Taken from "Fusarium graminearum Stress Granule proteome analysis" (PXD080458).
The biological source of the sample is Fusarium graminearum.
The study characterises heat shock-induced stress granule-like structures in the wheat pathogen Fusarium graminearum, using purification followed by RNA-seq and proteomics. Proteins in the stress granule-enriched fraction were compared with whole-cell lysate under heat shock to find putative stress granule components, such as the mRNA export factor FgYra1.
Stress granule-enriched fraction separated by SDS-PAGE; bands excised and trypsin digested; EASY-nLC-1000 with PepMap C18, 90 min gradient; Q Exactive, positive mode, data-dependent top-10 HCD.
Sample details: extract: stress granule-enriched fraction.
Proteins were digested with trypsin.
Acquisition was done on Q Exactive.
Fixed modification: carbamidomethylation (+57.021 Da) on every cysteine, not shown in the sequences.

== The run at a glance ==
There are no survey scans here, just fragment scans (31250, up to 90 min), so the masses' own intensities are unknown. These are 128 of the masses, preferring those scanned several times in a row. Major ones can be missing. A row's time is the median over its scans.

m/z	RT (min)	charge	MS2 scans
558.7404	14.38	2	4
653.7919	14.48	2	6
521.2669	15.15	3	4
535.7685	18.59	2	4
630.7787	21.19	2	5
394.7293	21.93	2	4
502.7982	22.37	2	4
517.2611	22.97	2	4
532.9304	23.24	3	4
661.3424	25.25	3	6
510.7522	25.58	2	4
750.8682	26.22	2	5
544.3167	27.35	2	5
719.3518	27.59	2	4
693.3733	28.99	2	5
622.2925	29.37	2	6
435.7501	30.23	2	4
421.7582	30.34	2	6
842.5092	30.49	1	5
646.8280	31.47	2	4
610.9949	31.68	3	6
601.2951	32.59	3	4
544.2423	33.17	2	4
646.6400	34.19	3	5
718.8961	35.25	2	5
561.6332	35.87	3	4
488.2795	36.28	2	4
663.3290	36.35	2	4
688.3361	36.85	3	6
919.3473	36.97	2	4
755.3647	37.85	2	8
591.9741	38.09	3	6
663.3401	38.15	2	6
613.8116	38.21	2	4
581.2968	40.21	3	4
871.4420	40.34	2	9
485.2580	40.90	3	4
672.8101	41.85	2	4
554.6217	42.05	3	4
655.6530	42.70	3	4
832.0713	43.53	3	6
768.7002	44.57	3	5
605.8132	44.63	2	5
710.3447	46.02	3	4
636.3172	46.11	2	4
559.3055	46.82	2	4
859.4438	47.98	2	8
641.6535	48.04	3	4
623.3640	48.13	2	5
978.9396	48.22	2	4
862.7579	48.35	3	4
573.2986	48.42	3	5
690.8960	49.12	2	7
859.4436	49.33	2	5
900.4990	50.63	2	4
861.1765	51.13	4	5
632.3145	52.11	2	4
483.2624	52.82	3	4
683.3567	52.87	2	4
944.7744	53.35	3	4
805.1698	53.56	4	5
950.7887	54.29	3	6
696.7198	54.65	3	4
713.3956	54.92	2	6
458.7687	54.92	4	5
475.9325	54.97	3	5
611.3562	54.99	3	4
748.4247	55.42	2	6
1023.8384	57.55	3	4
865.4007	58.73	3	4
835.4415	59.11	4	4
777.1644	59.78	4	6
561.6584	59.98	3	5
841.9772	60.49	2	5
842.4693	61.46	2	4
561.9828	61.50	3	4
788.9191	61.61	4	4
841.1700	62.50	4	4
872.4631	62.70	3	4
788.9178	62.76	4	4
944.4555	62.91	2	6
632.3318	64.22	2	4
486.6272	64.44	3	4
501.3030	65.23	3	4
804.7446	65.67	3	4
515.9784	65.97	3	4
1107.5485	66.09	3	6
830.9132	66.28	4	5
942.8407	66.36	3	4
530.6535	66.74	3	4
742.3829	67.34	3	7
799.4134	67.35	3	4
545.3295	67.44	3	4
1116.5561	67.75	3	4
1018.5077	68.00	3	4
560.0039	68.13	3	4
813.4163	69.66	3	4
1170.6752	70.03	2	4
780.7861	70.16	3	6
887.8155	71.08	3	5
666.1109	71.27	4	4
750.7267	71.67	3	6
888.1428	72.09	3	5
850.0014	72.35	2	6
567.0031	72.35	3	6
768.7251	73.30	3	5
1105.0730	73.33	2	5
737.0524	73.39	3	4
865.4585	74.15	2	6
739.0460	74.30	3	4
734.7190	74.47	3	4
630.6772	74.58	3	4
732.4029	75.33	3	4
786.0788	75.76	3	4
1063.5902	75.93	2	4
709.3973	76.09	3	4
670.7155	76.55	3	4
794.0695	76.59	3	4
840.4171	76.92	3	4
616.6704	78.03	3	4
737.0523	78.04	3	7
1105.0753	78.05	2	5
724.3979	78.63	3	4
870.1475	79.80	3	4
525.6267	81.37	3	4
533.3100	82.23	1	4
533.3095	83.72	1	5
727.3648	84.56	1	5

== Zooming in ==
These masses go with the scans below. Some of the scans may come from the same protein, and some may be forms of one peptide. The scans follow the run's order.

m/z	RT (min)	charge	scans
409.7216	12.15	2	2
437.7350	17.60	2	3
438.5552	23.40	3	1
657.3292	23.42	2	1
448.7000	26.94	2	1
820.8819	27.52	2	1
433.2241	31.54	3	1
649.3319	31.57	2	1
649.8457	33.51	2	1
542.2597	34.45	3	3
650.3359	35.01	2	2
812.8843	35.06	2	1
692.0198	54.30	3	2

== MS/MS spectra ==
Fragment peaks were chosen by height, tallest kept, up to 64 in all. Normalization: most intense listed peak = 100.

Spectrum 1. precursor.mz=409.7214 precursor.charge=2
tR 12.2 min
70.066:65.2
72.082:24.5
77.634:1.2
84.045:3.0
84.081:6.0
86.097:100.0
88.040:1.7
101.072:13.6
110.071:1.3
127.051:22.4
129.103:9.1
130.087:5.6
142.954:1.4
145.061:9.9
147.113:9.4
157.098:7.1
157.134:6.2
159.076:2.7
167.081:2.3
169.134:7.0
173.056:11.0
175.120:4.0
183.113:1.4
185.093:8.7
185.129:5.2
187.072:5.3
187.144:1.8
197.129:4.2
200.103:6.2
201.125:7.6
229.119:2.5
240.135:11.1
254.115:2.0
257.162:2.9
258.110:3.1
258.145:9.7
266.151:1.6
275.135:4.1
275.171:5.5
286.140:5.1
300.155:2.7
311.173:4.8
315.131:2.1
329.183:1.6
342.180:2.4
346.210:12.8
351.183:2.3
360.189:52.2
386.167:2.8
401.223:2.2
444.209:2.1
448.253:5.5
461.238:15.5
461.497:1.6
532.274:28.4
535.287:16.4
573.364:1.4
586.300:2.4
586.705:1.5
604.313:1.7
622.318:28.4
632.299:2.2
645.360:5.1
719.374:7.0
Best hit: VPSSSSVR (very high)
Protein: 3'(2'),5'-bisphosphate nucleotidase (FUG_LOCUS425975, A0A2H3HLV9, Gibberella zeae)
Peak labels: Imm-P 70.066, y7^2 360.189, y6 622.318, Imm-V 72.082, y5 535.287, y7 719.374, a2 169.134, y4 448.253, b2 197.129, y1 175.120, y2-NH3 257.162, y7-H2O^2 351.183, y6-H2O 604.313, b3-H2O 266.151

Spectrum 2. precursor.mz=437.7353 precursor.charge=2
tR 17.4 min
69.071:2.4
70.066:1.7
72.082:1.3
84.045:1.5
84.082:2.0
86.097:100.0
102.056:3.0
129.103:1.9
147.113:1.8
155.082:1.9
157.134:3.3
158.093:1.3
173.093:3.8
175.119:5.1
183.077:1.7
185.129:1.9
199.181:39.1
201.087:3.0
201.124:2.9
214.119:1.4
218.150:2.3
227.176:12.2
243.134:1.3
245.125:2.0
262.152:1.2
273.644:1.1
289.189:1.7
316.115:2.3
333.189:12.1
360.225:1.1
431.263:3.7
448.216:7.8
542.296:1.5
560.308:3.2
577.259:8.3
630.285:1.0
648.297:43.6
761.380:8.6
Best hit: ILAEDASR (very high)
Protein: 3'(2'),5'-bisphosphate nucleotidase (FUG_LOCUS425975, A0A2H3HLV9, Gibberella zeae)
Peak labels: Imm-L/I 86.097, y6 648.297, a2 199.181, b2 227.176, y3 333.189, y7 761.380, y5 577.259, y4 448.216, y1 175.119, internal AE-CO 173.093, internal LA-CO 157.134, Imm-E 102.056, internal AE 201.087, internal AED 316.115, y2-NH3 245.125, internal LA 185.129, internal AE-H2O 183.077, Imm-E-H2O 84.045, y1-NH3 158.093, y2 262.152, y6-H2O 630.285

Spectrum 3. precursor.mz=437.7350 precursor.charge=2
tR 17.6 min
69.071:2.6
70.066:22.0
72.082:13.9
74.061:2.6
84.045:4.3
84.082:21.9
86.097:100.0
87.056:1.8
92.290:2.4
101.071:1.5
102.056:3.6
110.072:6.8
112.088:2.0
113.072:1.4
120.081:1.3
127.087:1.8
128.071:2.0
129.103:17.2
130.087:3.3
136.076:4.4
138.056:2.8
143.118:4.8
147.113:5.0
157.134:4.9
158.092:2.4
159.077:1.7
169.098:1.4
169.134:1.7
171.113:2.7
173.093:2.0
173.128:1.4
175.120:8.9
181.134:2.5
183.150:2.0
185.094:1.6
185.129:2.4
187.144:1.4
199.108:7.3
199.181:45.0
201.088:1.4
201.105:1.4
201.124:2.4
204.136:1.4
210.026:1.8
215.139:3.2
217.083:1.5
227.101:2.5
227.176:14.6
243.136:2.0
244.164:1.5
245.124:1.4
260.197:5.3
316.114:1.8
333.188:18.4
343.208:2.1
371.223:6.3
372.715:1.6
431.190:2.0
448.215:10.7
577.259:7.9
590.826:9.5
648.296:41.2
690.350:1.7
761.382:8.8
The same precursor as scan 2 and at about the same time. Recurring here: scan 2's b2, y1, y3, y4, y5, y6 and y7.
Best hit: ILAEDASR (very high)
Protein: 3'(2'),5'-bisphosphate nucleotidase (FUG_LOCUS425975, A0A2H3HLV9, Gibberella zeae)
Peak labels: Imm-L/I 86.097, a2 199.181, y6 648.296, y3 333.188, b2 227.176, y4 448.215, y1 175.120, y7 761.382, y5 577.259, internal LA-CO 157.134, Imm-E-H2O 84.045, Imm-E 102.056, y1-NH3 158.092, internal LA 185.129, y4-NH3 431.190, internal AE-CO 173.093, Imm-R-NH3 112.088, internal AED 316.114, internal AS 159.077, y2-NH3 245.124, internal AE 201.088

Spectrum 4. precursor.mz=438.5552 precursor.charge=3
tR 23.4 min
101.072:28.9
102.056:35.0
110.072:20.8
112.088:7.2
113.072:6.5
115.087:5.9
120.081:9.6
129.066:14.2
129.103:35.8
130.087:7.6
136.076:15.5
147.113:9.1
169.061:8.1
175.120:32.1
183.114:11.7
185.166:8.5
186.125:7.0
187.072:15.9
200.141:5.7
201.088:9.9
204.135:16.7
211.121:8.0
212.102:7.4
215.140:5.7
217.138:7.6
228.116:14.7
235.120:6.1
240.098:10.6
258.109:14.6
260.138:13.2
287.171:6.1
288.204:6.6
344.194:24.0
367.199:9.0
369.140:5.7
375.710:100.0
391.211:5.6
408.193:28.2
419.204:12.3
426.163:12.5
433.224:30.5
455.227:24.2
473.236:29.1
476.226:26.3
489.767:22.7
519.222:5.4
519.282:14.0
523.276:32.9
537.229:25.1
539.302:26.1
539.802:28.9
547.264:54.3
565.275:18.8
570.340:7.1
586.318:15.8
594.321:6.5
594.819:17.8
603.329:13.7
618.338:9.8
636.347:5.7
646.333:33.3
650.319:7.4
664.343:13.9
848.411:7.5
Best hit: EGIHGAVLEGM[+15.9949]GK (very high)
Protein: 3'(2'),5'-bisphosphate nucleotidase (FUG_LOCUS425975, A0A2H3HLV9, Gibberella zeae)
Peak labels: b6-H2O 547.264, y1-H2O 129.103, a1 102.056, b7-H2O 646.333, y5-CH4SO 473.236, y4 408.193, b5-H2O 476.226, y4-CH4SO 344.194, Imm-H 110.072, b6 565.275, y2 204.135, b2 187.072, y6-CH4SO 586.318, b7 664.343, b4-H2O 419.204, y1 147.113, b2-H2O 169.061, y1-NH3 130.087, y6 650.319, y2-H2O 186.125, y3-CH4SO 287.171, a7 636.347, y5-H2O 519.222

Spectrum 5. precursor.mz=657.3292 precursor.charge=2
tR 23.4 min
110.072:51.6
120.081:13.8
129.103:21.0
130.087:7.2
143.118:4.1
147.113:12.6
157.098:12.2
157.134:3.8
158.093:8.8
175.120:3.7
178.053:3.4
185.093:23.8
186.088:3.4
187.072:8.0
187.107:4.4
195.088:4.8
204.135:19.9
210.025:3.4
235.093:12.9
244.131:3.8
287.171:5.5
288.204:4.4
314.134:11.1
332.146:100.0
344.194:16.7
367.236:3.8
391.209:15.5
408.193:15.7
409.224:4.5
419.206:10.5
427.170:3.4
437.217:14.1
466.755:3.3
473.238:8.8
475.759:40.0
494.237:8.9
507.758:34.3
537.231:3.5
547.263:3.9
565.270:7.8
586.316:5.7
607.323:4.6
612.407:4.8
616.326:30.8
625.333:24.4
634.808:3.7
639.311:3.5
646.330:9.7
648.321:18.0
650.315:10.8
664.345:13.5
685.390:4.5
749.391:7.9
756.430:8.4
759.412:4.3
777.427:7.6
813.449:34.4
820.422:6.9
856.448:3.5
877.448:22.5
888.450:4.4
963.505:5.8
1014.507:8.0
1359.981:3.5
The same neutral mass as scan 4, at another charge and at about the same time. Shared peaks include scan 4's b2, b6, b7, y1, y2, y4 and y6.
Best hit: EGIHGAVLEGM[+15.9949]GK (very high)
Protein: 3'(2'),5'-bisphosphate nucleotidase (FUG_LOCUS425975, A0A2H3HLV9, Gibberella zeae)
Peak labels: Imm-H 110.072, y10-CH4SO^2 475.759, y9-CH4SO 813.449, y10^2 507.758, precursor-CH4SO^2 625.333, y9 877.448, y1-H2O 129.103, y2 204.135, precursor-H2O^2 648.321, y4-CH4SO 344.194, y4 408.193, b4 437.217, b7 664.345, y1 147.113, y6 650.315, b4-H2O 419.206, b7-H2O 646.330, b5 494.237, b10-H2O^2 473.238, y8-CH4SO 756.430, y10 1014.507, b2 187.072, y7 749.391, b6 565.270, b8 777.427, y1-NH3 130.087, y8 820.422, b10 963.505, y3-CH4SO 287.171, internal HG 195.088, y7-CH4SO 685.390, a4 409.224, b9-H2O 888.450, y2-NH3 187.107, b8-H2O 759.412, b6-H2O 547.263, y5 537.231

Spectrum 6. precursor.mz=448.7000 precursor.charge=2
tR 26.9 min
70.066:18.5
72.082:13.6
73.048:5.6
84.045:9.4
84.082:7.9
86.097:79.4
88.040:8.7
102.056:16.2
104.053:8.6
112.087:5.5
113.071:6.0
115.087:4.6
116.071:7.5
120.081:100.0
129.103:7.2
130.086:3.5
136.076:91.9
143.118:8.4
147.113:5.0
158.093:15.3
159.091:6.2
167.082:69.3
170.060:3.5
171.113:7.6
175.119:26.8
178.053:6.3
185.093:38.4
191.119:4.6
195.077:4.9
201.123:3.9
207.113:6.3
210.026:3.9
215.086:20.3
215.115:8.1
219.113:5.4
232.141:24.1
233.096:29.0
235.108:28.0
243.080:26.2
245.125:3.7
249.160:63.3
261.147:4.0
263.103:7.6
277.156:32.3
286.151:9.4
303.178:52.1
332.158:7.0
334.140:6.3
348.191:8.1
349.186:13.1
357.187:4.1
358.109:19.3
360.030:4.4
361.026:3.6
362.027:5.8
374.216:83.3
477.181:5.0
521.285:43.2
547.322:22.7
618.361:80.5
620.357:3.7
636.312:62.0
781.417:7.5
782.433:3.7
Best hit: EMDFAAGR (very high)
Protein: 3'(2'),5'-bisphosphate nucleotidase (FUG_LOCUS425975, A0A2H3HLV9, Gibberella zeae)
Peak labels: Imm-F 120.081, y4 374.216, y6 636.312, y3 303.178, y5 521.285, a2 233.096, internal DF-CO 235.108, y1 175.119, b2-H2O 243.080, y2 232.141, b3-H2O 358.109, a1 102.056, y1-NH3 158.093, Imm-E-H2O 84.045, y3-NH3 286.151, Imm-D 88.040, Imm-M 104.053, y2-NH3 215.115, internal DF 263.103, internal DFA 334.140, Imm-R-NH3 112.087, internal FA 219.113, internal FA-CO 191.119, y4-NH3 357.187, y5^2 261.147

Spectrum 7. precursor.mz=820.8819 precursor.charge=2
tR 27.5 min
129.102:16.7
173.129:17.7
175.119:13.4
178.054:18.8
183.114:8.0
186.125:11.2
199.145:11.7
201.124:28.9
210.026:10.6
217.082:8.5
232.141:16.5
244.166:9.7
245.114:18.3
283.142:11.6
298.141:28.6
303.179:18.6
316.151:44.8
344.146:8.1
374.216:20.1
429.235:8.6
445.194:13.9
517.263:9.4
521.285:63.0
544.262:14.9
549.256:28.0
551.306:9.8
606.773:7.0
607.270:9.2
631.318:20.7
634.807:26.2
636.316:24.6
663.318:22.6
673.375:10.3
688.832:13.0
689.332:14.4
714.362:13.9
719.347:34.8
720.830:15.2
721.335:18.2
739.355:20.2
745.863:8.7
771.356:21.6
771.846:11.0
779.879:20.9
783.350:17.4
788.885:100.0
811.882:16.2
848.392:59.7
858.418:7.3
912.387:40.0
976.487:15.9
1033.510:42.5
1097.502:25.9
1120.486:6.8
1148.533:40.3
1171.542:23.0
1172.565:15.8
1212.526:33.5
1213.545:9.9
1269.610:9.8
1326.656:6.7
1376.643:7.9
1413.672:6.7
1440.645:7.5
Relative to scan 6, the neutral mass is about 744.36 Da heavier. The peaks in common include that scan's y1, y2, y3, y4, y5 and y6.
Best hit: VTDLDGKEM[+15.9949]DFAAGR (very high)
Protein: 3'(2'),5'-bisphosphate nucleotidase (FUG_LOCUS425975, A0A2H3HLV9, Gibberella zeae)
Peak labels: precursor-CH4SO^2 788.885, y5 521.285, y8-CH4SO 848.392, b3 316.151, y10-CH4SO 1033.510, y11-CH4SO 1148.533, y8 912.387, y7-CH4SO 719.347, y11 1212.526, b2 201.124, b3-H2O 298.141, y10^2 549.256, y10 1097.502, y6 636.316, y12^2 663.318, y14^2 771.356, y12-CH4SO^2 631.318, y14-CH4SO^2 739.355, y4 374.216, y3 303.179, y13^2+i 721.335, a2 173.129, y7 783.350, y2 232.141, precursor-H2O^2 811.882, y9-CH4SO 976.487, y13^2 720.830, b5 544.262, internal TDLD 445.194, y1 175.119, internal GK 186.125, y11^2+i 607.270, b4 429.235, internal TD 217.082, internal DLD 344.146, b2-H2O 183.114, y13-CH4SO 1376.643, y13 1440.645, b8 858.418, y11^2 606.773, b10 1120.486

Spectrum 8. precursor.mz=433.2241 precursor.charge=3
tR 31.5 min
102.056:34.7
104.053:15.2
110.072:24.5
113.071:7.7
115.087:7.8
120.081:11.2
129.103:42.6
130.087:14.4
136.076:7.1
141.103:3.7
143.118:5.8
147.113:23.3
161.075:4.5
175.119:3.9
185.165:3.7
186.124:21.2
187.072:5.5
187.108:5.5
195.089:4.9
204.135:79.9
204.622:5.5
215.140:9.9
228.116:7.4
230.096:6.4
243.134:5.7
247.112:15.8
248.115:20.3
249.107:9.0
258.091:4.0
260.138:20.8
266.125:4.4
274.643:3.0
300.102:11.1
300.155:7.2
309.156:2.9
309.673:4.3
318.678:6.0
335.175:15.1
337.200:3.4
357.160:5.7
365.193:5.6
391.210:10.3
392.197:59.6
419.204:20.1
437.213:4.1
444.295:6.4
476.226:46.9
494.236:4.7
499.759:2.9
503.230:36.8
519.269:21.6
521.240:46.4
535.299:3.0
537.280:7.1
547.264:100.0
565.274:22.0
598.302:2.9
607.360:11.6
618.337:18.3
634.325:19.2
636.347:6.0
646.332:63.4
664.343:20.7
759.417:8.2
Compared with scan 4, the neutral mass is about 15.99 Da lighter. The peaks in common include scan 4's b2, b6, b7, y1 and y2. Moved by the same mass: that scan's y4 to 392.197, y6 to 634.325.
Best hit: EGIHGAVLEGMGK (very high)
Protein: 3'(2'),5'-bisphosphate nucleotidase (FUG_LOCUS425975, A0A2H3HLV9, Gibberella zeae)
Peak labels: b6-H2O 547.264, y2 204.135, b7-H2O 646.332, y4 392.197, b5-H2O 476.226, y5 521.240, y1-H2O 129.103, y5-H2O 503.230, a1 102.056, Imm-H 110.072, y1 147.113, b6 565.274, y2-H2O 186.124, b7 664.343, b4-H2O 419.204, y6 634.325, Imm-M 104.053, y3 335.175, y1-NH3 130.087, internal LE-CO 215.140, b8-H2O 759.417, b3 300.155, a6 537.280, a7 636.347, internal LE 243.134, internal GIHG 365.193, b2 187.072, y2-NH3 187.108, internal HG 195.089, b5 494.236, internal HGA 266.125, b4 437.213, y10^2 499.759, y6-NH3^2 309.156

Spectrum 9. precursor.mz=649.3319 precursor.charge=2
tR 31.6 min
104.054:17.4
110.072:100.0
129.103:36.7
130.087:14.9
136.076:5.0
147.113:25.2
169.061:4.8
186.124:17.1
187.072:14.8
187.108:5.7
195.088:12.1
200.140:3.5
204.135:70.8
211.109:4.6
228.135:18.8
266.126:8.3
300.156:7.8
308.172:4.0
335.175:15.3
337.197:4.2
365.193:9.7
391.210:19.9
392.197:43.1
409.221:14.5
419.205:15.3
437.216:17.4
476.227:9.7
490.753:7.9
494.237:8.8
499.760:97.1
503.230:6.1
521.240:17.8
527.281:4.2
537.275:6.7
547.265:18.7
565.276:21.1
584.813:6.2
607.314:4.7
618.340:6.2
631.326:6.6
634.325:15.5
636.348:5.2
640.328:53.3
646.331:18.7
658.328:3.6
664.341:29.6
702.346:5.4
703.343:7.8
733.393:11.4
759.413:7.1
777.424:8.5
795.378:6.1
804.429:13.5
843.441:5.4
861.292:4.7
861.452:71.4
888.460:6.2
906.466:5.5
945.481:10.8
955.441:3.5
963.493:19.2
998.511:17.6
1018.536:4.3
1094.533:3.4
Same neutral mass as scan 8, at another charge and at about the same time. Shared peaks include that scan's b7, y1, y2, y3, y4, y5, y6 and y10^2.
Best hit: EGIHGAVLEGMGK (very high)
Protein: 3'(2'),5'-bisphosphate nucleotidase (FUG_LOCUS425975, A0A2H3HLV9, Gibberella zeae)
Peak labels: Imm-H 110.072, y10^2 499.760, y9 861.452, y2 204.135, precursor-H2O^2 640.328, y4 392.197, y1-H2O 129.103, b7 664.341, y1 147.113, b6 565.276, b10 963.493, internal GAV 228.135, b6-H2O 547.265, b7-H2O 646.331, y5 521.240, y10 998.511, Imm-M 104.054, b4 437.216, y2-H2O 186.124, y6 634.325, y3 335.175, b4-H2O 419.205, y1-NH3 130.087, b2 187.072, a4 409.221, y8 804.429, internal HG 195.088, y7 733.393, b10-H2O 945.481, b5-H2O 476.227, internal GIHG 365.193, b5 494.237, b8 777.424, internal HGA 266.126, y10-H2O^2 490.753, b3 300.156, b8-H2O 759.413, y12^2 584.813, b9-H2O 888.460, y5-H2O 503.230, y2-NH3 187.108, b9 906.466, y9-H2O 843.441, a7 636.348, b2-H2O 169.061, internal GIH 308.172, b11 1094.533

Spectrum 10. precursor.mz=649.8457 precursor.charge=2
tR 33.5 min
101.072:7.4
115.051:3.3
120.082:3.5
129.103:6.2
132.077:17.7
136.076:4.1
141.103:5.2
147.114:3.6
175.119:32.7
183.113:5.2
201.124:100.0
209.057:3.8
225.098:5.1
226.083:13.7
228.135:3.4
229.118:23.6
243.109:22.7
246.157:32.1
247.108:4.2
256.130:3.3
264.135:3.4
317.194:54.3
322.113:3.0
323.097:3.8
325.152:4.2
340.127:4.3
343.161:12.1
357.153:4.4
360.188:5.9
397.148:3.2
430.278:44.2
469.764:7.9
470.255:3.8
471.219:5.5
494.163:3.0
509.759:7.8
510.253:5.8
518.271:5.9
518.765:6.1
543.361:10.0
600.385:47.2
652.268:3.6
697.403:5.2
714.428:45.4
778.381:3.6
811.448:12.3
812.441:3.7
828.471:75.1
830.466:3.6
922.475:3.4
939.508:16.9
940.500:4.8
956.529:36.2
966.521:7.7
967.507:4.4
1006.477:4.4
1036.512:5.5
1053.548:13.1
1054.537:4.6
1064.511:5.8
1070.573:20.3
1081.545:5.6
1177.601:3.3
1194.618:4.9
Best hit: DLNQNNGLLAAR (very high)
Protein: 3'(2'),5'-bisphosphate nucleotidase (FUG_LOCUS425975, A0A2H3HLV9, Gibberella zeae)
Peak labels: a2 201.124, y8 828.471, y3 317.194, y6 600.385, y7 714.428, y4 430.278, y9 956.529, y1 175.119, y2 246.157, b2 229.118, internal NQ 243.109, y10 1070.573, y9-NH3 939.508, y8-NH3 811.448, b3 343.161, y5 543.361, Imm-Q 101.072, b4 471.219, b10-NH3 1036.512, y7-NH3 697.403, internal NQN 357.153, b3-H2O 325.152, y9-NH3^2 470.255, internal LN 228.135

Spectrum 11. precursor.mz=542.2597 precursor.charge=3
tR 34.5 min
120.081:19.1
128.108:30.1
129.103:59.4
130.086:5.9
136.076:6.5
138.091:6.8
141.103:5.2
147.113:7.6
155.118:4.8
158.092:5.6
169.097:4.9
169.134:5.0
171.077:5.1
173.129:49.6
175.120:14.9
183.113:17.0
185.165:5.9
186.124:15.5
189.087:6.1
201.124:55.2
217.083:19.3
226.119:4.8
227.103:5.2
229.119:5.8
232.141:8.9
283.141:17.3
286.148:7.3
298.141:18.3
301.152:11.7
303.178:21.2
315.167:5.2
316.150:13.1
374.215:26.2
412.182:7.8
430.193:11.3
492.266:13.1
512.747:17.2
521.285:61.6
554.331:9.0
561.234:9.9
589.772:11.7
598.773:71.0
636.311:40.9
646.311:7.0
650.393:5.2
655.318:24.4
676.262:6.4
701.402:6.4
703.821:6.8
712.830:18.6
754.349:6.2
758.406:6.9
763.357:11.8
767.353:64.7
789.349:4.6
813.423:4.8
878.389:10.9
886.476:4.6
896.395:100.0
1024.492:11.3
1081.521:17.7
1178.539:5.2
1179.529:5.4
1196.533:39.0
Compared with scan 7, this peptide measures about 15.99 Da lighter. Shared peaks include scan 7's b2, b3, y1, y2, y3, y4, y5 and y6. Shifted by that mass, divided by the ion's charge: scan 7's y7 to 767.353, y8 to 896.395, y10 to 1081.521, y11 to 1196.533, y11^2 to 598.773.
Best hit: VTDLDGKEMDFAAGR (very high)
Protein: 3'(2'),5'-bisphosphate nucleotidase (FUG_LOCUS425975, A0A2H3HLV9, Gibberella zeae)
Peak labels: y8 896.395, y11^2 598.773, y7 767.353, y5 521.285, b2 201.124, a2 173.129, y6 636.311, y11 1196.533, y4 374.215, y12^2 655.318, y3 303.178, internal TD 217.083, Imm-F 120.081, y13^2 712.830, b3-H2O 298.141, y10 1081.521, y9^2 512.747, b2-H2O 183.113, internal GK 186.124, y1 175.120, b3 316.150, y14^2 763.357, internal DGK 301.152, y11-H2O^2 589.772, internal DGKE 430.193, y9 1024.492, y8-H2O 878.389, y2 232.141, y3-NH3 286.148, y12-H2O^2 646.311, y13-H2O^2 703.821, y14-H2O^2 754.349, internal TD-CO 189.087, internal DL 229.119, y1-NH3 158.092, y11-H2O 1178.539, internal GKE 315.167

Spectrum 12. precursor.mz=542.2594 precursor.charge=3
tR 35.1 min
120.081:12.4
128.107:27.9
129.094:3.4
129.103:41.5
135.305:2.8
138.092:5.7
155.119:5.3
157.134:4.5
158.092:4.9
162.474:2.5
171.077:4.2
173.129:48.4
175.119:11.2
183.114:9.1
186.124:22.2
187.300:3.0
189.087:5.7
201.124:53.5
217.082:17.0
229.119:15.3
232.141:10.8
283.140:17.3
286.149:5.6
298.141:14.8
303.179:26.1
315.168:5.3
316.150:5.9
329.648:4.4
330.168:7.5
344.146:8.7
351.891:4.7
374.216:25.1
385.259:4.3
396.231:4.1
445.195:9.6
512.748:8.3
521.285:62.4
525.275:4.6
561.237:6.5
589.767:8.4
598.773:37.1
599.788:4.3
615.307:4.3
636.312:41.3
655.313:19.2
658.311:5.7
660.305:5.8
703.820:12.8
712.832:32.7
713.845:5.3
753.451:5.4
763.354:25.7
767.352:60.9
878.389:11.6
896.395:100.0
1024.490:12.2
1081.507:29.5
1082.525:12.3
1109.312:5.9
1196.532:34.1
The same precursor as scan 11. Shared peaks include that scan's y9, y9^2, y10, y11, y11^2, y12^2, y13^2 and y14^2.
Best hit: VTDLDGKEMDFAAGR (very high)
Protein: 3'(2'),5'-bisphosphate nucleotidase (FUG_LOCUS425975, A0A2H3HLV9, Gibberella zeae)
Peak labels: y8 896.395, y5 521.285, y7 767.352, b2 201.124, a2 173.129, y6 636.312, y11^2 598.773, y11 1196.532, y13^2 712.832, y10 1081.507, y3 303.179, y14^2 763.354, y4 374.216, internal GK 186.124, y12^2 655.313, internal TD 217.082, internal DL 229.119, b3-H2O 298.141, y13-H2O^2 703.820, Imm-F 120.081, y9 1024.490, y8-H2O 878.389, y1 175.119, y2 232.141, internal TDLD 445.195, b2-H2O 183.114, internal DLD 344.146, y11-H2O^2 589.767, y9^2 512.748, internal TDL 330.168, b3 316.150, internal TD-CO 189.087, y3-NH3 286.149, internal GKE 315.168, y1-NH3 158.092

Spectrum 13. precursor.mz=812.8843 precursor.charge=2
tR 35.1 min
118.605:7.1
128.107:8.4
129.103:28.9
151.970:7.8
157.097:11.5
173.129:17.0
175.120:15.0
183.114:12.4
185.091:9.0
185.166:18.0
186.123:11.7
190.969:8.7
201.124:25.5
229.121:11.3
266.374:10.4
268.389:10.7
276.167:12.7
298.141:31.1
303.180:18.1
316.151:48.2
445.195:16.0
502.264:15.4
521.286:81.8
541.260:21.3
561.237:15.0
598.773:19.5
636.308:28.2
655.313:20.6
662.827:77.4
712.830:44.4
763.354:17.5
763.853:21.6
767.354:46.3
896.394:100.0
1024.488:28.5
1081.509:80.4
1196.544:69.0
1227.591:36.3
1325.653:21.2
Same neutral mass as scan 12, at another charge and at about the same time. Shared peaks include that scan's y8, y9, y10, y11, y11^2, y12^2, y13^2 and y14^2.
Best hit: VTDLDGKEMDFAAGR (very high)
Protein: 3'(2'),5'-bisphosphate nucleotidase (FUG_LOCUS425975, A0A2H3HLV9, Gibberella zeae)
Peak labels: y8 896.394, y5 521.286, y10 1081.509, y11 1196.544, b3 316.151, y7 767.354, y13^2 712.830, b3-H2O 298.141, y9 1024.488, y6 636.308, b2 201.124, y14^2+i 763.853, y10^2 541.260, y12^2 655.313, y11^2 598.773, y3 303.180, y14^2 763.354, a2 173.129, internal TDLD 445.195, y1 175.120, b2-H2O 183.114, internal GK 186.123, internal DL 229.121

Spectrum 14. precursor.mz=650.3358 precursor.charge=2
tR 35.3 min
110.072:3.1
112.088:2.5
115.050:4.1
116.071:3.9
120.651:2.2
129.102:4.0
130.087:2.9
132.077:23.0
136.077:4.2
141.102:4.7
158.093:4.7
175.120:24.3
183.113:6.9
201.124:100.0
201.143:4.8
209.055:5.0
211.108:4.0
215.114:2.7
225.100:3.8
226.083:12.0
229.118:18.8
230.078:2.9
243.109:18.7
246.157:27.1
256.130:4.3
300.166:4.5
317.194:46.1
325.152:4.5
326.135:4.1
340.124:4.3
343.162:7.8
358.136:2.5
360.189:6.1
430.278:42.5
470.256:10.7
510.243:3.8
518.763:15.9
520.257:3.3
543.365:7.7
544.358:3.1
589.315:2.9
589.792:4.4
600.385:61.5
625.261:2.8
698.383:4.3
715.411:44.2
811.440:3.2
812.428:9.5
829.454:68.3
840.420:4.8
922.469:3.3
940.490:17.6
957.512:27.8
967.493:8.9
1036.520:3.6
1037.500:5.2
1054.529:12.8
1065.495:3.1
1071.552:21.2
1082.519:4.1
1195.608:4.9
Compared with scan 10, this peptide measures about 0.98 Da heavier. Recurring here: scan 10's b2, b3, y1, y2, y3, y4, y5 and y6. Moved by the same mass: scan 10's y7 to 715.411, y8 to 829.454, y9 to 957.512, y10 to 1071.552.
Best hit: DLNQNN[+0.9840]GLLAAR (very high)
Protein: 3'(2'),5'-bisphosphate nucleotidase (FUG_LOCUS425975, A0A2H3HLV9, Gibberella zeae)
Peak labels: a2 201.124, y8 829.454, y6 600.385, y3 317.194, y7 715.411, y4 430.278, y9 957.512, y2 246.157, y1 175.120, y10 1071.552, b2 229.118, internal NQ 243.109, y9-NH3 940.490, b10 1054.529, y8-NH3 812.428, b3 343.162, y5 543.365, b10-NH3 1037.500, y1-NH3 158.093, y3-NH3 300.166, b3-H2O 325.152, y7-NH3 698.383, b3-NH3 326.135, b2-H2O 211.108, b10-H2O 1036.520, internal NN[+0.9840] 230.078, internal NQ-CO 215.114, internal QNN[+0.9840] 358.136, Imm-R-NH3 112.088

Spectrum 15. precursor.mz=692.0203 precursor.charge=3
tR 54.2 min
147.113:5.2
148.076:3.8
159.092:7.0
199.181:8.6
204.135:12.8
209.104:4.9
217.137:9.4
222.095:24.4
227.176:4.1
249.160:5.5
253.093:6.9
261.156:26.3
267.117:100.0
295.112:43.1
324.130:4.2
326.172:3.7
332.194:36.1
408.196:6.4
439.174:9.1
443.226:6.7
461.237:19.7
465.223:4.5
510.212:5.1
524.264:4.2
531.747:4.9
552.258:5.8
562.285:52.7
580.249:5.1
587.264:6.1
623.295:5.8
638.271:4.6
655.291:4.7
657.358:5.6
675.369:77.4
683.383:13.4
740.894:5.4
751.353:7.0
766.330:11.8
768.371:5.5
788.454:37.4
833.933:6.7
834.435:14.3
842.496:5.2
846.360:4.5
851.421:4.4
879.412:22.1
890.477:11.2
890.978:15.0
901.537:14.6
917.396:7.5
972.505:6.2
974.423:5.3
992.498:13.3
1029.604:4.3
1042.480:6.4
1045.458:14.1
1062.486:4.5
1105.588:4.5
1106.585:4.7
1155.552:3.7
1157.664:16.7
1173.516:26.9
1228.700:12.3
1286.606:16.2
Best hit: MYIWDHAGAQLILTEAGGK (very high)
Protein: 3'(2'),5'-bisphosphate nucleotidase (FUG_LOCUS425975, A0A2H3HLV9, Gibberella zeae)
Peak labels: a2 267.117, y7 675.369, y6 562.285, b2 295.112, y8 788.454, y4 332.194, b10 1173.516, y3 261.156, y5 461.237, y12 1157.664, b11 1286.606, y17^2+i 890.978, y9 901.537, b9 1045.458, y14^2 683.383, y2 204.135, y13 1228.700, y17^2 890.477, internal WDH 439.174, internal LI-CO 199.181, b7 917.396, Imm-W 159.092, internal DH 253.093, y5-H2O 443.226, y16^2 833.933, b3 408.196, b10^2 587.264, internal IWDH 552.258, y7-H2O 657.358, y15^2 740.894, b8 974.423, y1 147.113, internal WDHA 510.212, internal HA 209.104, b6 846.360, y10 1029.604, internal DHA 324.130, internal LI 227.176

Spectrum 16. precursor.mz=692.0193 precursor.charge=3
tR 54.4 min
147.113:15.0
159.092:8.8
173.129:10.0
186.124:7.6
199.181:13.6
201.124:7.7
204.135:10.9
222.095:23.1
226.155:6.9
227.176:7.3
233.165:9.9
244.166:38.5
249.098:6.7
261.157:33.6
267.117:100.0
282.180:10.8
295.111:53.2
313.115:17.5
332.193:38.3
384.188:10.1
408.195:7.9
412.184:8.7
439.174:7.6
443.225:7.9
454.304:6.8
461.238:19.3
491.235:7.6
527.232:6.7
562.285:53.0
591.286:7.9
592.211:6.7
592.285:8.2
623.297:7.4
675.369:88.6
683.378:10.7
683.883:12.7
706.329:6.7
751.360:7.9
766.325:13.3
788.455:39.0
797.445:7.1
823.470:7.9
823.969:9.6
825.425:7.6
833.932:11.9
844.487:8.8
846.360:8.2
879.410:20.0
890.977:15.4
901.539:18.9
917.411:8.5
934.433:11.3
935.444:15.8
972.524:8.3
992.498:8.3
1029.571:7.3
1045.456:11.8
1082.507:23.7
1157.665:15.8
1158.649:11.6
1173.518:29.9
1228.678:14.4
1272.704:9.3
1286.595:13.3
The same precursor as scan 15 and at about the same time. Recurring here: that scan's y6, y7, y8, y9, y12, y13, y14^2 and y16^2.
Best hit: MYIWDHAGAQLILTEAGGK (very high)
Protein: 3'(2'),5'-bisphosphate nucleotidase (FUG_LOCUS425975, A0A2H3HLV9, Gibberella zeae)
Peak labels: a2 267.117, y7 675.369, b2 295.111, y6 562.285, y8 788.455, y4 332.193, y3 261.157, b10 1173.518, y5 461.238, y9 901.539, y12 1157.665, y1 147.113, y13 1228.678, internal LI-CO 199.181, b11 1286.595, y14^2+i 683.883, y16^2 833.932, b9 1045.456, y2 204.135, y14^2 683.378, Imm-W 159.092, b7 917.411, b6 846.360, y5-H2O 443.225, b3 408.195, y16-NH3^2 825.425, internal WDH 439.174, y2-H2O 186.124, internal LI 227.176

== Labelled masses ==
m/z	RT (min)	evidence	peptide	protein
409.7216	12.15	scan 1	VPSSSSVR	3'(2'),5'-bisphosphate nucleotidase (A0A2H3HLV9)
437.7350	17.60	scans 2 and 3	ILAEDASR	3'(2'),5'-bisphosphate nucleotidase (A0A2H3HLV9)
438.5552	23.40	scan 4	EGIHGAVLEGM[+15.9949]GK	3'(2'),5'-bisphosphate nucleotidase (A0A2H3HLV9)
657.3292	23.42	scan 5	EGIHGAVLEGM[+15.9949]GK	3'(2'),5'-bisphosphate nucleotidase (A0A2H3HLV9)
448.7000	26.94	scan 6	EMDFAAGR	3'(2'),5'-bisphosphate nucleotidase (A0A2H3HLV9)
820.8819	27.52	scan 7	VTDLDGKEM[+15.9949]DFAAGR	3'(2'),5'-bisphosphate nucleotidase (A0A2H3HLV9)
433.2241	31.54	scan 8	EGIHGAVLEGMGK	3'(2'),5'-bisphosphate nucleotidase (A0A2H3HLV9)
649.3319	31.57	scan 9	EGIHGAVLEGMGK	3'(2'),5'-bisphosphate nucleotidase (A0A2H3HLV9)
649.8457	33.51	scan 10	DLNQNNGLLAAR	3'(2'),5'-bisphosphate nucleotidase (A0A2H3HLV9)
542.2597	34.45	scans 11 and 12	VTDLDGKEMDFAAGR	3'(2'),5'-bisphosphate nucleotidase (A0A2H3HLV9)
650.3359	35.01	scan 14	DLNQNN[+0.9840]GLLAAR	3'(2'),5'-bisphosphate nucleotidase (A0A2H3HLV9)
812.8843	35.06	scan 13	VTDLDGKEMDFAAGR	3'(2'),5'-bisphosphate nucleotidase (A0A2H3HLV9)
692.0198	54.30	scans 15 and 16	MYIWDHAGAQLILTEAGGK	3'(2'),5'-bisphosphate nucleotidase (A0A2H3HLV9)

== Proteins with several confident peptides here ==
- Scans 1, 2, 3, 4, 5, 6, 7, 8, 9, 10, 11, 12, 13, 14, 15 and 16: 7 peptides of 3'(2'),5'-bisphosphate nucleotidase (FUG_LOCUS425975, A0A2H3HLV9, Gibberella zeae). These scans cover residues 278-352 of its 352 residues.